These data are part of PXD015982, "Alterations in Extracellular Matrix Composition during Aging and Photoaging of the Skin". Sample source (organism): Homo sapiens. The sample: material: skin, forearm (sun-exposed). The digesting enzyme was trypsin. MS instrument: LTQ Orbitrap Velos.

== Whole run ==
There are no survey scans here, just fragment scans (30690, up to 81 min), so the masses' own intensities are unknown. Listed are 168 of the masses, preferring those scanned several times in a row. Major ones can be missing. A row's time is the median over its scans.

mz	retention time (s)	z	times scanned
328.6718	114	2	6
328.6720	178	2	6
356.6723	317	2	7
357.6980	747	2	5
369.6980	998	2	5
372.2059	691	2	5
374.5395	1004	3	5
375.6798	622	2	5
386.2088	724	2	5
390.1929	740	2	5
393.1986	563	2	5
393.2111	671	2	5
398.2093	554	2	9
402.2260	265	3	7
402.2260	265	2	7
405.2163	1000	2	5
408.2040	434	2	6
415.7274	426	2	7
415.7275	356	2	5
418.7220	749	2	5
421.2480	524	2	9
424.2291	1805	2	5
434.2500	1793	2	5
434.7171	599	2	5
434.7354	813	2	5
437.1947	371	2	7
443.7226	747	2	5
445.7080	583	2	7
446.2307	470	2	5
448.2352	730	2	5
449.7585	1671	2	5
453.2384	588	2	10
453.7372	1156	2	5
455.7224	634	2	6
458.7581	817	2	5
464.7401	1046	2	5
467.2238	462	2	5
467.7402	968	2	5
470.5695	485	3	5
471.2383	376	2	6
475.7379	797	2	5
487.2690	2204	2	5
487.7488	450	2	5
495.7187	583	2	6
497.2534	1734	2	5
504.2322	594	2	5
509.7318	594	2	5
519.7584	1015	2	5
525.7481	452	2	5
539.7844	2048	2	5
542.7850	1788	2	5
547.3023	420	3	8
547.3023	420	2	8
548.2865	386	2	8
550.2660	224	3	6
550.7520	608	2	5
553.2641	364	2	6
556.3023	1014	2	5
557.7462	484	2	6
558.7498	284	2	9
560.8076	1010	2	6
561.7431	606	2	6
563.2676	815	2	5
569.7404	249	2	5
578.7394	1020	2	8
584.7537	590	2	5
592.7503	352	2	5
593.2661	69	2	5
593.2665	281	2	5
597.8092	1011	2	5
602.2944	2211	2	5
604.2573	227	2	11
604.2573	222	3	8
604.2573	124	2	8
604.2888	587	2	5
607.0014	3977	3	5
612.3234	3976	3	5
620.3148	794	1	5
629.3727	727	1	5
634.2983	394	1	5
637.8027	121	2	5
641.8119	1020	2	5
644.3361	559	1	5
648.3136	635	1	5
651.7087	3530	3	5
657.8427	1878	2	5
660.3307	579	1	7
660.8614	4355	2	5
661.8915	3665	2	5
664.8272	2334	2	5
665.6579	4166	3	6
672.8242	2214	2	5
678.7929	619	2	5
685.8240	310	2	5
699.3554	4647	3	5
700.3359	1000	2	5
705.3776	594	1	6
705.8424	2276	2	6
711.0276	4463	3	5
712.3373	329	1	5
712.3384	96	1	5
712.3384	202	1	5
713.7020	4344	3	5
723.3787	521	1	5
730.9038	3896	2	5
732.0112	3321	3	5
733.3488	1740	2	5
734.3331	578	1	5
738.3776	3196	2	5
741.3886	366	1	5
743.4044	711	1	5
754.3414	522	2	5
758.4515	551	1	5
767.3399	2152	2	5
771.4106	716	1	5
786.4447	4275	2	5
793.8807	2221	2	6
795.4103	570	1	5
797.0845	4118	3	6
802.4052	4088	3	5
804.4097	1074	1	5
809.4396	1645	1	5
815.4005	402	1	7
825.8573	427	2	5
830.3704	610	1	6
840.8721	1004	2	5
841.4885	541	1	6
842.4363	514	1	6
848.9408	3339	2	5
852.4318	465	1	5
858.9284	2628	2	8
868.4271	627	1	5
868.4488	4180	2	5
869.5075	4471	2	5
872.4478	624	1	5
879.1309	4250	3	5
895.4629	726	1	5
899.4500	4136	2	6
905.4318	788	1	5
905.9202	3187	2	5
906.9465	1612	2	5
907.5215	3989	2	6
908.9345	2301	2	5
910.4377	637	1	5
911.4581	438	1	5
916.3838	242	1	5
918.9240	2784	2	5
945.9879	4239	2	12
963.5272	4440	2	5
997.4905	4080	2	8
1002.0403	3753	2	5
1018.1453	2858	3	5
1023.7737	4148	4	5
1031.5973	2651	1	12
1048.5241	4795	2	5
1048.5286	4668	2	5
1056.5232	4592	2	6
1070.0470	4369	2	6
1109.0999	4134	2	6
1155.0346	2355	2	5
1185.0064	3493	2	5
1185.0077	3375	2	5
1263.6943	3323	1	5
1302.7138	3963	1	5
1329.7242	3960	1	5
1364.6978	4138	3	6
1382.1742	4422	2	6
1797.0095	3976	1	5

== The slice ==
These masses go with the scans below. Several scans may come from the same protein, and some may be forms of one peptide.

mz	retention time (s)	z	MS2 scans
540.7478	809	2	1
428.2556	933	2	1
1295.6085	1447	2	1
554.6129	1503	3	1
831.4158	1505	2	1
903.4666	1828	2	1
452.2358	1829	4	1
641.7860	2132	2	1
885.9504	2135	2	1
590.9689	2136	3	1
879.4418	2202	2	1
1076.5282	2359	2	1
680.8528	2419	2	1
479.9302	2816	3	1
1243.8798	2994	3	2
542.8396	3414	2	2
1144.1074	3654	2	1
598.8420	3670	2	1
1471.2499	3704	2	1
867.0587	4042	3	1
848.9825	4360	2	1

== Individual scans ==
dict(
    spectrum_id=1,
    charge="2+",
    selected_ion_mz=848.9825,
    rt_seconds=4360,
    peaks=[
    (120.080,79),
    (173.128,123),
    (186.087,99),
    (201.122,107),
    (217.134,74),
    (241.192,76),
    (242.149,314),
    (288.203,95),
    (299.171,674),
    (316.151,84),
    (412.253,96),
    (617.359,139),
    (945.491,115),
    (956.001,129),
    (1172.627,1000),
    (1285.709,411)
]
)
Assigned peaks:
288.20	y2
617.36	y5
945.49	y8
1172.63	y11
1285.71	y12
242.15	b2
299.17	b3
412.25	b4
173.13	internal LS-CO
186.09	internal QG
201.12	internal LS
Suggested sequence: IQGLIGGLEAQLSELR
Confidence: very likely, 90%
Protein: Keratin, type I cytoskeletal 15 (KRT15, P19012) (or a close relative)

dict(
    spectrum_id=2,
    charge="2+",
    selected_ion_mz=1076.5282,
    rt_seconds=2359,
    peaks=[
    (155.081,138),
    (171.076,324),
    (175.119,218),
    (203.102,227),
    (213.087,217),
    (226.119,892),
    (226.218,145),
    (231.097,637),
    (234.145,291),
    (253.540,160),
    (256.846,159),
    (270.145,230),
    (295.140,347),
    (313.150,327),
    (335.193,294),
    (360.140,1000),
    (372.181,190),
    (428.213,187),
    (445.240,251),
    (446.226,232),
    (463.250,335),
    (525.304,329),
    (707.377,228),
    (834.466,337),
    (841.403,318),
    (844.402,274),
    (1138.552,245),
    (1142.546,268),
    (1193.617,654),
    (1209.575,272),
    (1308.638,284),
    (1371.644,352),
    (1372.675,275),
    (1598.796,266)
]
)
Assigned peaks:
234.15	y2
335.19	y3
463.25	y4
707.38	y6
1138.55	y10
1209.58	y11
1308.64	y12
231.10	b2
360.14	b3
844.40	b7
445.24	y4-H2O
446.23	y4-NH3
213.09	b2-H2O
203.10	a2
Suggested sequence: TEELNKEVASNTEMIQTSK
Confidence: near certain, 99%
Protein: Keratin, type I cytoskeletal 15 (KRT15, P19012) (or a close relative)

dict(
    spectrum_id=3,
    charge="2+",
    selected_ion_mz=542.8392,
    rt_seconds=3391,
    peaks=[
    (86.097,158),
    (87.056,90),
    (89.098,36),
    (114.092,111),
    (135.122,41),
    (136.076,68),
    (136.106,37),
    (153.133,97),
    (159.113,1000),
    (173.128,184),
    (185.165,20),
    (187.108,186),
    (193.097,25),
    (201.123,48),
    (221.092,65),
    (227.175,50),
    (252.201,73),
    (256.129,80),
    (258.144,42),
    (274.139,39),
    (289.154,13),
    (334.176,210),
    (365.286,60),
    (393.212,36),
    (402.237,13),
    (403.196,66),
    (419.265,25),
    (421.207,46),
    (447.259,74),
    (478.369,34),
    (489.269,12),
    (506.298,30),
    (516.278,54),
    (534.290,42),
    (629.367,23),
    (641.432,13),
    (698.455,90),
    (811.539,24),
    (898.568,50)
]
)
Assigned peaks:
153.13	y1
252.20	y2
365.29	y3
478.37	y4
641.43	y5
698.46	y6
811.54	y7
898.57	y8
187.11	b2
274.14	b3
135.12	y1-H2O
136.11	y1-NH3
256.13	b3-H2O
159.11	a2
173.13	internal SI-CO
193.10	internal GY-CO
201.12	internal SI
221.09	internal GY
227.18	internal LL
258.14	internal SIG
334.18	internal IGY
421.21	internal SIGY
447.26	internal IGYL
86.10	imm L/I
136.08	imm Y
Suggested sequence: SVSIGYLLVK[Label:13C(6)]
Confidence: near certain, 99%
Protein: Collagen alpha-2(IV) chain (COL4A2, P08572)

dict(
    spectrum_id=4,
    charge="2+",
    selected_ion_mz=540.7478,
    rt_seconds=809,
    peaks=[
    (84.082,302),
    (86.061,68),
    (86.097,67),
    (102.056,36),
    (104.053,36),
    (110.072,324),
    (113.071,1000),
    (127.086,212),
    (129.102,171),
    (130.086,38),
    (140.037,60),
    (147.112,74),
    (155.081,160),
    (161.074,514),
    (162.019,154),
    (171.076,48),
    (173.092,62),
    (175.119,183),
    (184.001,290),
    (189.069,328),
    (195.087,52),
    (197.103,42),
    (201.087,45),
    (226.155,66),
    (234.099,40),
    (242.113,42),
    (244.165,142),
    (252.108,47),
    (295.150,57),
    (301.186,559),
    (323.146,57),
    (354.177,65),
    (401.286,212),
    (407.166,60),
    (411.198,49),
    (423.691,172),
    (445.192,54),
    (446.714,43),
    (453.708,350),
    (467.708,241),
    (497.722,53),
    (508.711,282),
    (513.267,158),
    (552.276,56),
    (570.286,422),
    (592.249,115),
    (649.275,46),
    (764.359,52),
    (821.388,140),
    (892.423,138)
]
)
Assigned peaks:
147.11	y1
244.17	y2
301.19	y3
513.27	y5
570.29	y6
354.18	y7 2+
764.36	y8
821.39	y9
411.20	y9 2+
892.42	y10
446.71	y10 2+
189.07	b2
129.10	y1-H2O
130.09	y1-NH3
226.16	y2-H2O
552.28	y6-H2O
161.07	a2
252.11	internal GGH
323.15	internal AGGH
407.17	internal HGPD
84.08	imm K-NH3
104.05	imm M
110.07	imm H
Suggested sequence: GMAGGHGPDGPK
Confidence: near certain, 99%
Protein: Collagen alpha-2(V) chain (COL5A2, P05997)

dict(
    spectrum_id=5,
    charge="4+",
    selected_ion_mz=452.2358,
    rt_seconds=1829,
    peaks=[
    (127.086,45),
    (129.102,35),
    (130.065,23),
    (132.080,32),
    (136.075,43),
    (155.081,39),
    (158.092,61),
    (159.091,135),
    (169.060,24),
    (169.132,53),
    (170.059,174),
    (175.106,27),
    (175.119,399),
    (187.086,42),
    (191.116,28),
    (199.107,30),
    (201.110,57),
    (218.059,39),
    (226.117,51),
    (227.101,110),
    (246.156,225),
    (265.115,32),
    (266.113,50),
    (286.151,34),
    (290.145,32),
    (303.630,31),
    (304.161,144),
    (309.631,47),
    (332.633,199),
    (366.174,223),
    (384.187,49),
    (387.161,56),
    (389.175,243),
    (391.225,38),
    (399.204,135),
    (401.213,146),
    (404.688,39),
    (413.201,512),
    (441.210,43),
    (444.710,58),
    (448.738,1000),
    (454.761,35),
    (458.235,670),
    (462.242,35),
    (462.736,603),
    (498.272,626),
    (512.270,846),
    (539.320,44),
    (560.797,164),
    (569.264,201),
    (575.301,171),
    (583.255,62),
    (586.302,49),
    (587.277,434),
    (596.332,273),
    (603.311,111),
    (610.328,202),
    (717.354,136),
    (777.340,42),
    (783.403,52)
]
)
Assigned peaks:
175.12	y1
304.16	y2
401.21	y3
201.11	y3 2+
458.24	y4
587.28	y5
783.40	y7
387.16	b3
413.20	b7 2+
462.74	b8 2+
512.27	b9 2+
560.80	b10 2+
610.33	b11 2+
158.09	y1-NH3
286.15	y2-H2O
384.19	y3-NH3
441.21	y4-NH3
569.26	y5-H2O
583.26	b5-NH3
404.69	b7-NH3 2+
127.09	internal GP-CO
155.08	internal GP
199.11	internal PE-CO
226.12	internal PQ
227.10	internal PE
Suggested sequence: DRDGRPQVVPVEGPER
Confidence: near certain, 99%
Protein: Tenascin-X (TNXB, P22105)

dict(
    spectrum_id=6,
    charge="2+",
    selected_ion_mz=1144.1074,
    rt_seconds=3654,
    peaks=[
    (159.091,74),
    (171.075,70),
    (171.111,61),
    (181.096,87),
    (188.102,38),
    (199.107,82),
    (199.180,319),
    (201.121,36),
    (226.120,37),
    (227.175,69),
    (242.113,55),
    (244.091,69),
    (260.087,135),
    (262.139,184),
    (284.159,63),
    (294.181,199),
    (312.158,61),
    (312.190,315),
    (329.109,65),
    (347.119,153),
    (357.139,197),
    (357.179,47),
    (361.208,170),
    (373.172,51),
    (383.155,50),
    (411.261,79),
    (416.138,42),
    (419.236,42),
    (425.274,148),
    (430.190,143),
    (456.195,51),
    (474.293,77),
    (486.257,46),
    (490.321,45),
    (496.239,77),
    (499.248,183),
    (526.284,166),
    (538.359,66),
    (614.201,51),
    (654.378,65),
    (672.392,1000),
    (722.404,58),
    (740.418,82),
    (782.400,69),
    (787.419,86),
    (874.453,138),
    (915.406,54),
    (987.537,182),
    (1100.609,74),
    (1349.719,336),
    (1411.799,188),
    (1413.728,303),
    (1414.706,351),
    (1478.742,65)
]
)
Assigned peaks:
262.14	y2
361.21	y3
474.29	y4
672.39	y6
787.42	y7
874.45	y8
987.54	y9
1100.61	y10
1411.80	y13
227.18	b2
486.26	b5
1413.73	b14
654.38	y6-H2O
199.18	a2
171.11	internal PT-CO
181.10	internal PT-H2O
199.11	internal PT
201.12	internal IS
260.09	internal SGD
294.18	internal PTL-H2O
312.19	internal PTL
347.12	internal SGDS
373.17	internal ISGD
411.26	internal PTLV
425.27	internal PTLL
526.28	internal PTLVD
538.36	internal PTLLL
Suggested sequence: LISGDSSSEPTLLLSDPTLVDK
Confidence: very likely, 90%
Protein: Collagen alpha-1(XXVIII) chain (COL28A1, Q2UY09)

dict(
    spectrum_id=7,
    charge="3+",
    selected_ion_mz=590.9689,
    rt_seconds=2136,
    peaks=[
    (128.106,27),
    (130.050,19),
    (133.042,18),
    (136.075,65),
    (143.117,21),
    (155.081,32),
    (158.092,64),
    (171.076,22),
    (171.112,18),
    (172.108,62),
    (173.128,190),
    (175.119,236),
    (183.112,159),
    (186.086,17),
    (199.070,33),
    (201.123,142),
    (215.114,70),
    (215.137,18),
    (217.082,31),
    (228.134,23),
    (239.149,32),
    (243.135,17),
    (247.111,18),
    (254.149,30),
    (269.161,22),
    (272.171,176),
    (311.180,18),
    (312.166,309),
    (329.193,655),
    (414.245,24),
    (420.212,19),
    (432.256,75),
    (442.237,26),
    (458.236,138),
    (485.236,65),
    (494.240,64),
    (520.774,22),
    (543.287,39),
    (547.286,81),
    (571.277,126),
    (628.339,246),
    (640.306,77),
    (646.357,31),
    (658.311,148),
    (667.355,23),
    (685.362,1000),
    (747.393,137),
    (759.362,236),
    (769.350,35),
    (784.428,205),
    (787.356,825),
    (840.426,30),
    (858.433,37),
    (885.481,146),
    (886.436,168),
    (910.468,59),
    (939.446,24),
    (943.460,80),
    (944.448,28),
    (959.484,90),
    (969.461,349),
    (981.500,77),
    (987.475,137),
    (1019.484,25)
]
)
Assigned peaks:
175.12	y1
329.19	y3
458.24	y4
628.34	y6
685.36	y7
784.43	y8
885.48	y9
442.24	b4
571.28	b5
658.31	b6
787.36	b7
886.44	b8
987.48	b9
494.24	b9 2+
158.09	y1-NH3
215.11	y2-NH3
311.18	y3-H2O
312.17	y3-NH3
667.36	y7-H2O
239.15	b2-NH3
640.31	b6-H2O
769.35	b7-H2O
969.46	b9-H2O
485.24	b9-H2O 2+
414.25	a4
543.29	a5
759.36	a7
858.43	a8
959.48	a9
143.12	internal GL-CO
155.08	internal PG
171.11	internal GL
173.13	internal VT-CO
183.11	internal VT-H2O
199.07	internal ES-H2O
201.12	internal VT
215.14	internal LE-CO
217.08	internal ES
228.13	internal GGL
243.14	internal LE
Suggested sequence: VRGEESEVTVGGLEPGR
Confidence: near certain, 99%
Protein: Tenascin-X (TNXB, P22105)

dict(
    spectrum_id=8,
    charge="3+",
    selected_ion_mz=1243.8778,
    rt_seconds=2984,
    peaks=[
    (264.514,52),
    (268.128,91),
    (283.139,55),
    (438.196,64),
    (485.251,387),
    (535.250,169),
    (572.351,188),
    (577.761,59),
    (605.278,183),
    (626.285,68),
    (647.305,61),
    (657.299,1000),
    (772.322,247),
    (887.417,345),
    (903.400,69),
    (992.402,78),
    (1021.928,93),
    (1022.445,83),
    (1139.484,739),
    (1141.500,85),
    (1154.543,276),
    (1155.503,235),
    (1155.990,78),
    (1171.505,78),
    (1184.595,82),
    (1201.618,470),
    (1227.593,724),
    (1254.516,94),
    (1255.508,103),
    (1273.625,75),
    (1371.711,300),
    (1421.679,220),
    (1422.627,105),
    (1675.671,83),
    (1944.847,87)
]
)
Assigned peaks:
485.25	y3
657.30	y5
772.32	y6
992.40	y8
1139.48	y9
1254.52	y10
1675.67	y15
283.14	b3
605.28	b6
887.42	b10
1154.54	b13
577.76	b13 2+
626.29	b14 2+
1421.68	b16
268.13	internal GP[Oxidation]P
438.20	internal P[Oxidation]GPP[Oxidation]G
535.25	internal P[Oxidation]PGPP[Oxidation]G
Suggested sequence: GPQGHQGPAGP[Oxidation]PGPP[Oxidation]GPP[Oxidation]GPP[Oxidation]GVSGGGYDFGYDGDFYR
Confidence: long shot, 15%
Other contenders: GPQGHQGPAGPP[Oxidation]GPP[Oxidation]GP[Oxidation]P[Oxidation]GPPGVSGGGYDFGYDGDFYR (long shot, 15%); other (likely, 70%)
The fragments leave the site open.
Protein: Collagen alpha-2(I) chain (COL1A2, P08123), if the peptide is right

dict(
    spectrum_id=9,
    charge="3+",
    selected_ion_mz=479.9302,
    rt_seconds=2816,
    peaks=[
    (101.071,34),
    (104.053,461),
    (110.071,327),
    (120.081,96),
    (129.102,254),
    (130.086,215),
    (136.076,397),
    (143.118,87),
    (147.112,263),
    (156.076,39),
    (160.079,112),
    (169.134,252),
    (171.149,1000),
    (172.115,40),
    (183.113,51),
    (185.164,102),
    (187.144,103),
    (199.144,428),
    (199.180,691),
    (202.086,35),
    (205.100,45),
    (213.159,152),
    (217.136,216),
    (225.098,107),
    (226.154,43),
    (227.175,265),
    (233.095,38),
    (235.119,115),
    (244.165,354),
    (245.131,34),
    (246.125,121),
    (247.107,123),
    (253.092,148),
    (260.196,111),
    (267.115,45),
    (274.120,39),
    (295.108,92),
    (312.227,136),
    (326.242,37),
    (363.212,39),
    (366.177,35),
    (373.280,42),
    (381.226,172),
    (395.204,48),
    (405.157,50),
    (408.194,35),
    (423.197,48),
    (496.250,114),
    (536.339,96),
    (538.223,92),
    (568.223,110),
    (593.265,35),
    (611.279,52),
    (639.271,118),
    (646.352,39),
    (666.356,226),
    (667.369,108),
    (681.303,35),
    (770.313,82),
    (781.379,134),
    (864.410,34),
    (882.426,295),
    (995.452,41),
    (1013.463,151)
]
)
Assigned peaks:
147.11	y1
244.17	y2
381.23	y3
496.25	y4
666.36	y6
781.38	y7
882.43	y8
1013.46	y9
199.14	b2
312.23	b3
129.10	y1-H2O
130.09	y1-NH3
226.15	y2-H2O
363.21	y3-H2O
864.41	y8-H2O
995.45	y9-H2O
171.15	a2
185.16	internal VL-CO
199.18	internal LL-CO
205.10	internal MT-CO
213.16	internal VL
217.14	internal LM-CO
225.10	internal DH-CO
227.18	internal LL
233.10	internal MT
235.12	internal HP
245.13	internal LM
253.09	internal DH
326.24	internal VLL
366.18	internal IDH
423.20	internal GIDH
104.05	imm M
110.07	imm H
Suggested sequence: VVLLMTDGIDHPK
Confidence: near certain, 99%
Protein: Collagen alpha-1(XXVIII) chain (COL28A1, Q2UY09)

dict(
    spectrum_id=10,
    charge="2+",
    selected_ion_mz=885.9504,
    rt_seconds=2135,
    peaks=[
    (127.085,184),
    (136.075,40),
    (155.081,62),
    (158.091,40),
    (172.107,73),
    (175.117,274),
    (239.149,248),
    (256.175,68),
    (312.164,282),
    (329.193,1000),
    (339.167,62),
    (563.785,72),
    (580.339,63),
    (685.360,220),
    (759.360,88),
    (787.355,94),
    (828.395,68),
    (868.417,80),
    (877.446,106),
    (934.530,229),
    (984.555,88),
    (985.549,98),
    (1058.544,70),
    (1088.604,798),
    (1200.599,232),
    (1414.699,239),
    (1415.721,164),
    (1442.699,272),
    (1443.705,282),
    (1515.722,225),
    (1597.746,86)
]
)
The same neutral mass as scan 7, in a different charge state and at about the same time. The peaks in common include that scan's b7, y1, y3 and y7.
Assigned peaks:
175.12	y1
329.19	y3
685.36	y7
984.56	y10
1515.72	y15
256.18	b2
787.36	b7
1200.60	b12
1442.70	b14
158.09	y1-NH3
312.16	y3-NH3
239.15	b2-NH3
868.42	b8-H2O
759.36	a7
877.45	parent-NH3 2+
127.09	internal PG-CO
155.08	internal PG
1443.71	b14 isotope
Suggested sequence: VRGEESEVTVGGLEPGR
Confidence: very likely, 90%
Protein: Tenascin-X (TNXB, P22105)

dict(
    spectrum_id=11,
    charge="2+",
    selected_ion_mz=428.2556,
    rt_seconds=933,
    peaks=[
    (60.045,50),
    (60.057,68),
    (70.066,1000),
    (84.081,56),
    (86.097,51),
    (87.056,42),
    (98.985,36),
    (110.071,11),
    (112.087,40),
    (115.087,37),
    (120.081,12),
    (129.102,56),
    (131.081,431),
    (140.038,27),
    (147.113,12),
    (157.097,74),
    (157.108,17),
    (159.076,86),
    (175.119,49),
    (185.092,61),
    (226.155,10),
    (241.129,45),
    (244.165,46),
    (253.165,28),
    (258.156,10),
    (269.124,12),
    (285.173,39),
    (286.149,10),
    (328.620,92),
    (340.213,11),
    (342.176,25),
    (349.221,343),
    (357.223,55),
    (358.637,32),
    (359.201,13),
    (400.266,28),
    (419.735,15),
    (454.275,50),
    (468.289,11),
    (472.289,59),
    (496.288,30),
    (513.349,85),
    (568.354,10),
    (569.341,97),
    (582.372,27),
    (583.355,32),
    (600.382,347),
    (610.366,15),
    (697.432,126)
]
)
Assigned peaks:
147.11	y1
244.17	y2
400.27	y3
513.35	y4
600.38	y5
697.43	y6
349.22	y6 2+
159.08	b2
129.10	y1-H2O
226.16	y2-H2O
582.37	y5-H2O
583.36	y5-NH3
340.21	y6-H2O 2+
60.05	a1
131.08	a2
157.10	internal PS-CO
185.09	internal PS
357.22	internal SLR
454.28	internal PSLR
70.07	imm P
84.08	imm K-NH3
86.10	imm L/I
112.09	imm R-NH3
Suggested sequence: SAPSLRPK
Confidence: near certain, 99%
Protein: Collagen alpha-2(I) chain (COL1A2, P08123)

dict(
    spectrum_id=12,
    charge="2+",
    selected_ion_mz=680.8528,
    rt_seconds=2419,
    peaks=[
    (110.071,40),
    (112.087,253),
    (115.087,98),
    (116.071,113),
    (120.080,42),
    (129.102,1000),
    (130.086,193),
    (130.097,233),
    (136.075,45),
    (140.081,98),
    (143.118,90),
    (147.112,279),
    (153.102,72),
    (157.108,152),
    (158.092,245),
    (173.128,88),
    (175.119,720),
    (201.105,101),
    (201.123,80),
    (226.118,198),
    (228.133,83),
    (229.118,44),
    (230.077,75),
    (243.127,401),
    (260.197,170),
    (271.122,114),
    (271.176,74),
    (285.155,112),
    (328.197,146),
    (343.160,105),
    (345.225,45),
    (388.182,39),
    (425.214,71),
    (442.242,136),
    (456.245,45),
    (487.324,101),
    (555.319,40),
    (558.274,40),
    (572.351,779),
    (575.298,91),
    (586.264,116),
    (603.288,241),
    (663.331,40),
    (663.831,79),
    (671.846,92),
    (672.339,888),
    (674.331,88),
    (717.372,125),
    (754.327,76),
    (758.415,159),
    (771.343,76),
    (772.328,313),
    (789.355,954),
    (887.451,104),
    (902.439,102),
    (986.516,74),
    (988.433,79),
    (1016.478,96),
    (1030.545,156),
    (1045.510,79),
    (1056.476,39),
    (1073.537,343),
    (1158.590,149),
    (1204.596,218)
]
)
Assigned peaks:
147.11	y1
260.20	y2
487.32	y4
1030.55	y9
388.18	b4
988.43	b9
129.10	y1-H2O
130.09	y1-NH3
671.85	parent-H2O 2+
672.34	parent-NH3 2+
Suggested sequence: SDKGEELDNLIK
Confidence: near certain, 99%
Protein: Sciellin (SCEL, O95171)

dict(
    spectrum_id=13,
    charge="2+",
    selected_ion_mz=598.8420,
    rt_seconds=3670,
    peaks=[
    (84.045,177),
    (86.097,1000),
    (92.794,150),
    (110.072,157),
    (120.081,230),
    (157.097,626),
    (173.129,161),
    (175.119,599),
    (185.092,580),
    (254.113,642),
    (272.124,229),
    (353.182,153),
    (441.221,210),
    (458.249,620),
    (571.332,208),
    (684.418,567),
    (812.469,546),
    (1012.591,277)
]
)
Assigned peaks:
175.12	y1
458.25	y3
571.33	y4
684.42	y5
812.47	y6
1012.59	y8
185.09	b2
272.12	b3
441.22	y3-NH3
254.11	b3-H2O
157.10	a2
84.05	imm Q-NH3
86.10	imm L/I
Suggested sequence: SPSLQLLPWR
Confidence: near certain, 99%
Protein: RelA-associated inhibitor (PPP1R13L, Q8WUF5)

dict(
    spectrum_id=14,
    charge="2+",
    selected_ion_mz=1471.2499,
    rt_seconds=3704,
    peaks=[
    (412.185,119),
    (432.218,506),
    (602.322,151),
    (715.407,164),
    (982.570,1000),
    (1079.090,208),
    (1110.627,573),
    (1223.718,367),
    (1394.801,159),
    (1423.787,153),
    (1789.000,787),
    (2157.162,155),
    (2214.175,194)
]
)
Assigned peaks:
432.22	y4
602.32	y6
715.41	y7
982.57	y10
1110.63	y12
1223.72	y13
1789.00	y19
2157.16	y23
1079.09	y23 2+
2214.18	y24
Suggested sequence: GPSGEAGTAGPP[Oxidation]GTP[Oxidation]GPQGLLGAPGILGLP[Oxidation]GSR
Confidence: long shot, 35%
Other contenders: other (likely, 65%)
Protein: Collagen alpha-2(I) chain (COL1A2, P08123), if the peptide is right

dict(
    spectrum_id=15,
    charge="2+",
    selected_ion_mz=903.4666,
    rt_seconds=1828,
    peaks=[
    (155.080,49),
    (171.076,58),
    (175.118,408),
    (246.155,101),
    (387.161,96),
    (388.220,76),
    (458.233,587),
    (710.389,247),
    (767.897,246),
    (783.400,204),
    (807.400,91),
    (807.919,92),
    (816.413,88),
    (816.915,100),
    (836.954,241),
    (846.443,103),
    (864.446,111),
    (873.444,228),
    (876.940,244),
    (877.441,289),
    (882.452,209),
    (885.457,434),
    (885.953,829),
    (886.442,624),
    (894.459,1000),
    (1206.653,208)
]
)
Same neutral mass as scan 5, in a different charge state and at about the same time. Recurring here: scan 5's b3, y1, y4 and y7.
Assigned peaks:
175.12	y1
458.23	y4
783.40	y7
882.45	y8
1206.65	y11
710.39	y13 2+
767.90	y14 2+
387.16	b3
816.41	b15 2+
864.45	y8-H2O
836.95	y15-H2O 2+
894.46	parent-H2O 2+
155.08	internal GP
816.92	b15 2+ isotope
Suggested sequence: DRDGRPQVVPVEGPER
Confidence: very likely, 90%
Protein: Tenascin-X (TNXB, P22105)

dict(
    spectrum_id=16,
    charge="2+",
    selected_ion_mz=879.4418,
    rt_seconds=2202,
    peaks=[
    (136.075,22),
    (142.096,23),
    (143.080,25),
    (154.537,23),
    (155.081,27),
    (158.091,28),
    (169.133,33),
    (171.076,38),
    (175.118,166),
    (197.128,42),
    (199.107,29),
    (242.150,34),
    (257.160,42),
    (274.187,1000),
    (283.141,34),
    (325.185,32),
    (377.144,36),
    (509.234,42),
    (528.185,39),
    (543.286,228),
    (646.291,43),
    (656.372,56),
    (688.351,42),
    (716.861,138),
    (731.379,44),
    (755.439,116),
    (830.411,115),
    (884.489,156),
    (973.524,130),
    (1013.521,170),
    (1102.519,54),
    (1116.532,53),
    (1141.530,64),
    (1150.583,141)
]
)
Assigned peaks:
175.12	y1
274.19	y2
543.29	y5
656.37	y6
755.44	y7
884.49	y8
1013.52	y9
1150.58	y10
688.35	y13 2+
716.86	y14 2+
197.13	b2
1102.52	b11
158.09	y1-NH3
257.16	y2-NH3
169.13	a2
155.08	internal GP
283.14	internal GPGA
509.23	internal PEGPGA
Suggested sequence: VPEGPGAHEEVLPGDVR
Confidence: near certain, 99%
Protein: Tenascin-X (TNXB, P22105)

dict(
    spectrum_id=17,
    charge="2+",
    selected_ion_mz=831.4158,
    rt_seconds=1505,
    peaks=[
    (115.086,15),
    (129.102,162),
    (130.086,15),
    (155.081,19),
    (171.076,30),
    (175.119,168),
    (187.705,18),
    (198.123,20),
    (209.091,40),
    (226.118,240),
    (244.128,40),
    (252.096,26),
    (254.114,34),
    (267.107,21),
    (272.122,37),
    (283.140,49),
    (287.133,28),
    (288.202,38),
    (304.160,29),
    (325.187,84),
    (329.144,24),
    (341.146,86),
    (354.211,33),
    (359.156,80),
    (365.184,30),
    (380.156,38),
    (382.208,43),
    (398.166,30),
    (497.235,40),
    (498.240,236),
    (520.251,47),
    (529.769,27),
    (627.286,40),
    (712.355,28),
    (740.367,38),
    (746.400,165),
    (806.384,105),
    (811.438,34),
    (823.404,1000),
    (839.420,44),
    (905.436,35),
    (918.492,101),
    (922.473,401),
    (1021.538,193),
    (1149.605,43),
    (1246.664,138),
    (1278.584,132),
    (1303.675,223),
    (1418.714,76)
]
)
Assigned peaks:
175.12	y1
304.16	y2
498.24	y4
627.29	y5
823.40	y7
922.47	y8
1021.54	y9
1149.61	y10
1246.66	y11
1303.68	y12
1418.71	y13
244.13	b2
359.16	b3
740.37	b7
839.42	b8
287.13	y2-NH3
806.38	y7-NH3
905.44	y8-NH3
226.12	b2-H2O
341.15	b3-H2O
398.17	b4-H2O
155.08	internal GP
267.11	internal HE
283.14	internal GPQ
325.19	internal PQV
382.21	internal GPQV
520.25	internal PVEGH
Suggested sequence: DKDGPQVVPVEGHER
Confidence: near certain, 99%
Protein: Tenascin-X (TNXB, P22105)

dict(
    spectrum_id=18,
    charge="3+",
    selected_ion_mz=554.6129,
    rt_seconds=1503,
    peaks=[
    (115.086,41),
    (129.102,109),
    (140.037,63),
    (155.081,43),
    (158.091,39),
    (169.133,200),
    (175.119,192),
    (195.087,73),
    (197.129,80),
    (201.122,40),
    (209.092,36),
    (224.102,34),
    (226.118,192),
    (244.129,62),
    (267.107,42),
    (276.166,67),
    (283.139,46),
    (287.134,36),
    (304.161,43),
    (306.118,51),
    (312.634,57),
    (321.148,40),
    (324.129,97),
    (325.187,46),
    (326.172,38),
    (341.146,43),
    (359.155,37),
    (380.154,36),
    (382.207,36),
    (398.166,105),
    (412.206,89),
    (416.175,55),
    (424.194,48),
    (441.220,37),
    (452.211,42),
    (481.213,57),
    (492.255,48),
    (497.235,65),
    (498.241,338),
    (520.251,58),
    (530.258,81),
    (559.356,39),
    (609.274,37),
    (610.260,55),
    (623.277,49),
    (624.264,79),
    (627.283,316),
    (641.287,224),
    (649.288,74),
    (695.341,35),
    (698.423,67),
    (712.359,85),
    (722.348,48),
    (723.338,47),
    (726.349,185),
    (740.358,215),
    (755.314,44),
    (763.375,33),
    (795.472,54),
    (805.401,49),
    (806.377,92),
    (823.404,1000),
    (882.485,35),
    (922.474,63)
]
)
The same neutral mass as scan 17, at another charge and at about the same time. Shared peaks include scan 17's b3, b7, y1, y2, y4, y5, y7 and y8.
Assigned peaks:
175.12	y1
304.16	y2
441.22	y3
498.24	y4
627.28	y5
726.35	y6
823.40	y7
412.21	y7 2+
922.47	y8
244.13	b2
359.16	b3
416.18	b4
641.29	b6
321.15	b6 2+
740.36	b7
158.09	y1-NH3
287.13	y2-NH3
424.19	y3-NH3
481.21	y4-NH3
609.27	y5-H2O
610.26	y5-NH3
805.40	y7-H2O
806.38	y7-NH3
226.12	b2-H2O
341.15	b3-H2O
398.17	b4-H2O
623.28	b6-H2O
624.26	b6-NH3
312.63	b6-NH3 2+
722.35	b7-H2O
712.36	a7
155.08	internal GP
169.13	internal VP-CO
195.09	internal GH
197.13	internal VP
267.11	internal HE
283.14	internal GPQ
306.12	internal EGH-H2O
324.13	internal EGH
325.19	internal PQV
326.17	internal PVE
382.21	internal GPQV
520.25	internal PVEGH
649.29	internal PVEGHE
Suggested sequence: DKDGPQVVPVEGHER
Confidence: near certain, 99%
Protein: Tenascin-X (TNXB, P22105)

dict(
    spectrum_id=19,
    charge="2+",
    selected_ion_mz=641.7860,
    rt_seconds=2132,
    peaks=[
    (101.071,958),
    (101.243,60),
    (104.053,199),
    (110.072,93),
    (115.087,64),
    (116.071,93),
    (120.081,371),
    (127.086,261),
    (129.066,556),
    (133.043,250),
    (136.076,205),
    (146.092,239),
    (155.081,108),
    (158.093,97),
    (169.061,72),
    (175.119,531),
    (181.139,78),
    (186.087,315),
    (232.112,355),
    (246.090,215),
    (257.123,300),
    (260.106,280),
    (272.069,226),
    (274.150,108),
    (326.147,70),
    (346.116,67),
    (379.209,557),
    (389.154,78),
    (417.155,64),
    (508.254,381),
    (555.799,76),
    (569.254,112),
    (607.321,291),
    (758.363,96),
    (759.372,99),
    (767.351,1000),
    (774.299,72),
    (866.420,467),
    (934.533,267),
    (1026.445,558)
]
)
Assigned peaks:
175.12	y1
379.21	y3
508.25	y4
607.32	y5
767.35	y6
866.42	y7
1026.45	y8
129.07	b2
257.12	b3
417.16	b4
158.09	y1-NH3
101.07	a2
186.09	internal GQ
232.11	internal C[Carbamidomethyl]V-CO
260.11	internal C[Carbamidomethyl]V
346.12	internal GQC[Carbamidomethyl]
120.08	imm F
133.04	imm C(cam)
Suggested sequence: AGQC[Carbamidomethyl]VC[Carbamidomethyl]VEGFR
Confidence: near certain, 99%
Protein: Tenascin-X (TNXB, P22105)

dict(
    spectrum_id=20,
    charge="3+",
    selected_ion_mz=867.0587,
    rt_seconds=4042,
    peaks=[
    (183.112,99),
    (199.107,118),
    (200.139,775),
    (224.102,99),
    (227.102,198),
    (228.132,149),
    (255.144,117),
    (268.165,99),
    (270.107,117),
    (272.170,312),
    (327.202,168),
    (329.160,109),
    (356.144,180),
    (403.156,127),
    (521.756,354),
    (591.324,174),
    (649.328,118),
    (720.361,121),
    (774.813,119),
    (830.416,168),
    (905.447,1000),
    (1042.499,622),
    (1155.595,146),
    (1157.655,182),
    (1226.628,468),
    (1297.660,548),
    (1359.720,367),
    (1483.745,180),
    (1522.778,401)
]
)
Assigned peaks:
272.17	y2
591.32	y5
720.36	y6
905.45	y8
1042.50	y9
521.76	y9 2+
1155.60	y10
1226.63	y11
1297.66	y12
649.33	y12 2+
1483.75	y13
270.11	b3
255.14	y2-NH3
830.42	y7-H2O
199.11	internal PE-CO
227.10	internal PE
329.16	internal WAA
356.14	internal PEE
Suggested sequence: DGPEETDWWWAALHGQEGYVPR
Confidence: very likely, 90%
Protein: RelA-associated inhibitor (PPP1R13L, Q8WUF5)

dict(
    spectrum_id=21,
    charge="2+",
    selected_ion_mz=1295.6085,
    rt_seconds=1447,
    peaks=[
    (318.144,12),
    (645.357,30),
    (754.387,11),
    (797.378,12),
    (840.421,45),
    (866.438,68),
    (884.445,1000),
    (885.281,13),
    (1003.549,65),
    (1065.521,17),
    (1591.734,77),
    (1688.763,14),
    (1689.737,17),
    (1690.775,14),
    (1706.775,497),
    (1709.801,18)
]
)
Assigned peaks:
1591.73	y14
1706.78	y15
884.45	b7
1688.76	y15-H2O
1689.74	y15-NH3
866.44	b7-H2O
Suggested sequence: FLLTFDFDETIVDENSDDSIVR
Confidence: toss-up, 60%
Other contenders: other (toss-up, 40%)
Protein: Phosphoethanolamine/phosphocholine phosphatase (PHOSPHO1, Q8TCT1), if the peptide is right

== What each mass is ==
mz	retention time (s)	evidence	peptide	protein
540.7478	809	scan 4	GMAGGHGPDGPK	COL5A2
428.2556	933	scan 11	SAPSLRPK	COL1A2
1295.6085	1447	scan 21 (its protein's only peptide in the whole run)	FLLTFDFDETIVDENSDDSIVR (uncertain)	PHOSPHO1, if the peptide is right (rests on one peptide)
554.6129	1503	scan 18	DKDGPQVVPVEGHER	TNXB
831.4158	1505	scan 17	DKDGPQVVPVEGHER	TNXB
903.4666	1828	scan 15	DRDGRPQVVPVEGPER	TNXB
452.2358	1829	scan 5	DRDGRPQVVPVEGPER	TNXB
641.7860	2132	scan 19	AGQC[Carbamidomethyl]VC[Carbamidomethyl]VEGFR	TNXB
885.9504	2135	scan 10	VRGEESEVTVGGLEPGR	TNXB
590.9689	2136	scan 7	VRGEESEVTVGGLEPGR	TNXB
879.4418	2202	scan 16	VPEGPGAHEEVLPGDVR	TNXB
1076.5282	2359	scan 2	TEELNKEVASNTEMIQTSK	KRT15 (or a close relative)
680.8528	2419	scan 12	SDKGEELDNLIK	SCEL
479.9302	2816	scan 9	VVLLMTDGIDHPK	COL28A1
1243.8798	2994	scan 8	GPQGHQGPAGP[Oxidation]PGPP[Oxidation]GPP[Oxidation]GPP[Oxidation]GVSGGGYDFGYDGDFYR (only a guess)	COL1A2, if the peptide is right
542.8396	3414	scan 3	SVSIGYLLVK[Label:13C(6)]	COL4A2
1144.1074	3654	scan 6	LISGDSSSEPTLLLSDPTLVDK	COL28A1
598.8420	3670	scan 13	SPSLQLLPWR	PPP1R13L
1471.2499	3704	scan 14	GPSGEAGTAGPP[Oxidation]GTP[Oxidation]GPQGLLGAPGILGLP[Oxidation]GSR (only a guess)	COL1A2, if the peptide is right
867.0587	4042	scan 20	DGPEETDWWWAALHGQEGYVPR	PPP1R13L
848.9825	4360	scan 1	IQGLIGGLEAQLSELR	KRT15 (or a close relative)

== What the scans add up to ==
- Scans 1 and 2: 2 peptides of Keratin, type I cytoskeletal 15 (KRT15, P19012). These scans cover residues 301-319 and 364-379 of its 456 residues.
- Scans 5, 7, 10, 15, 16, 17, 18 and 19: 5 peptides of Tenascin-X (TNXB, P22105). These scans cover residues 700-710, 997-1013, 1195-1210, 1710-1724 and 2782-2798 of its 4244 residues.
- Scans 6 and 9: 2 peptides of Collagen alpha-1(XXVIII) chain (COL28A1, Q2UY09). These scans cover residues 155-167 and 201-222 of its 1125 residues.
- Scans 13 and 20: 2 peptides of RelA-associated inhibitor (PPP1R13L, Q8WUF5). These scans cover residues 280-289 and 791-812 of its 828 residues.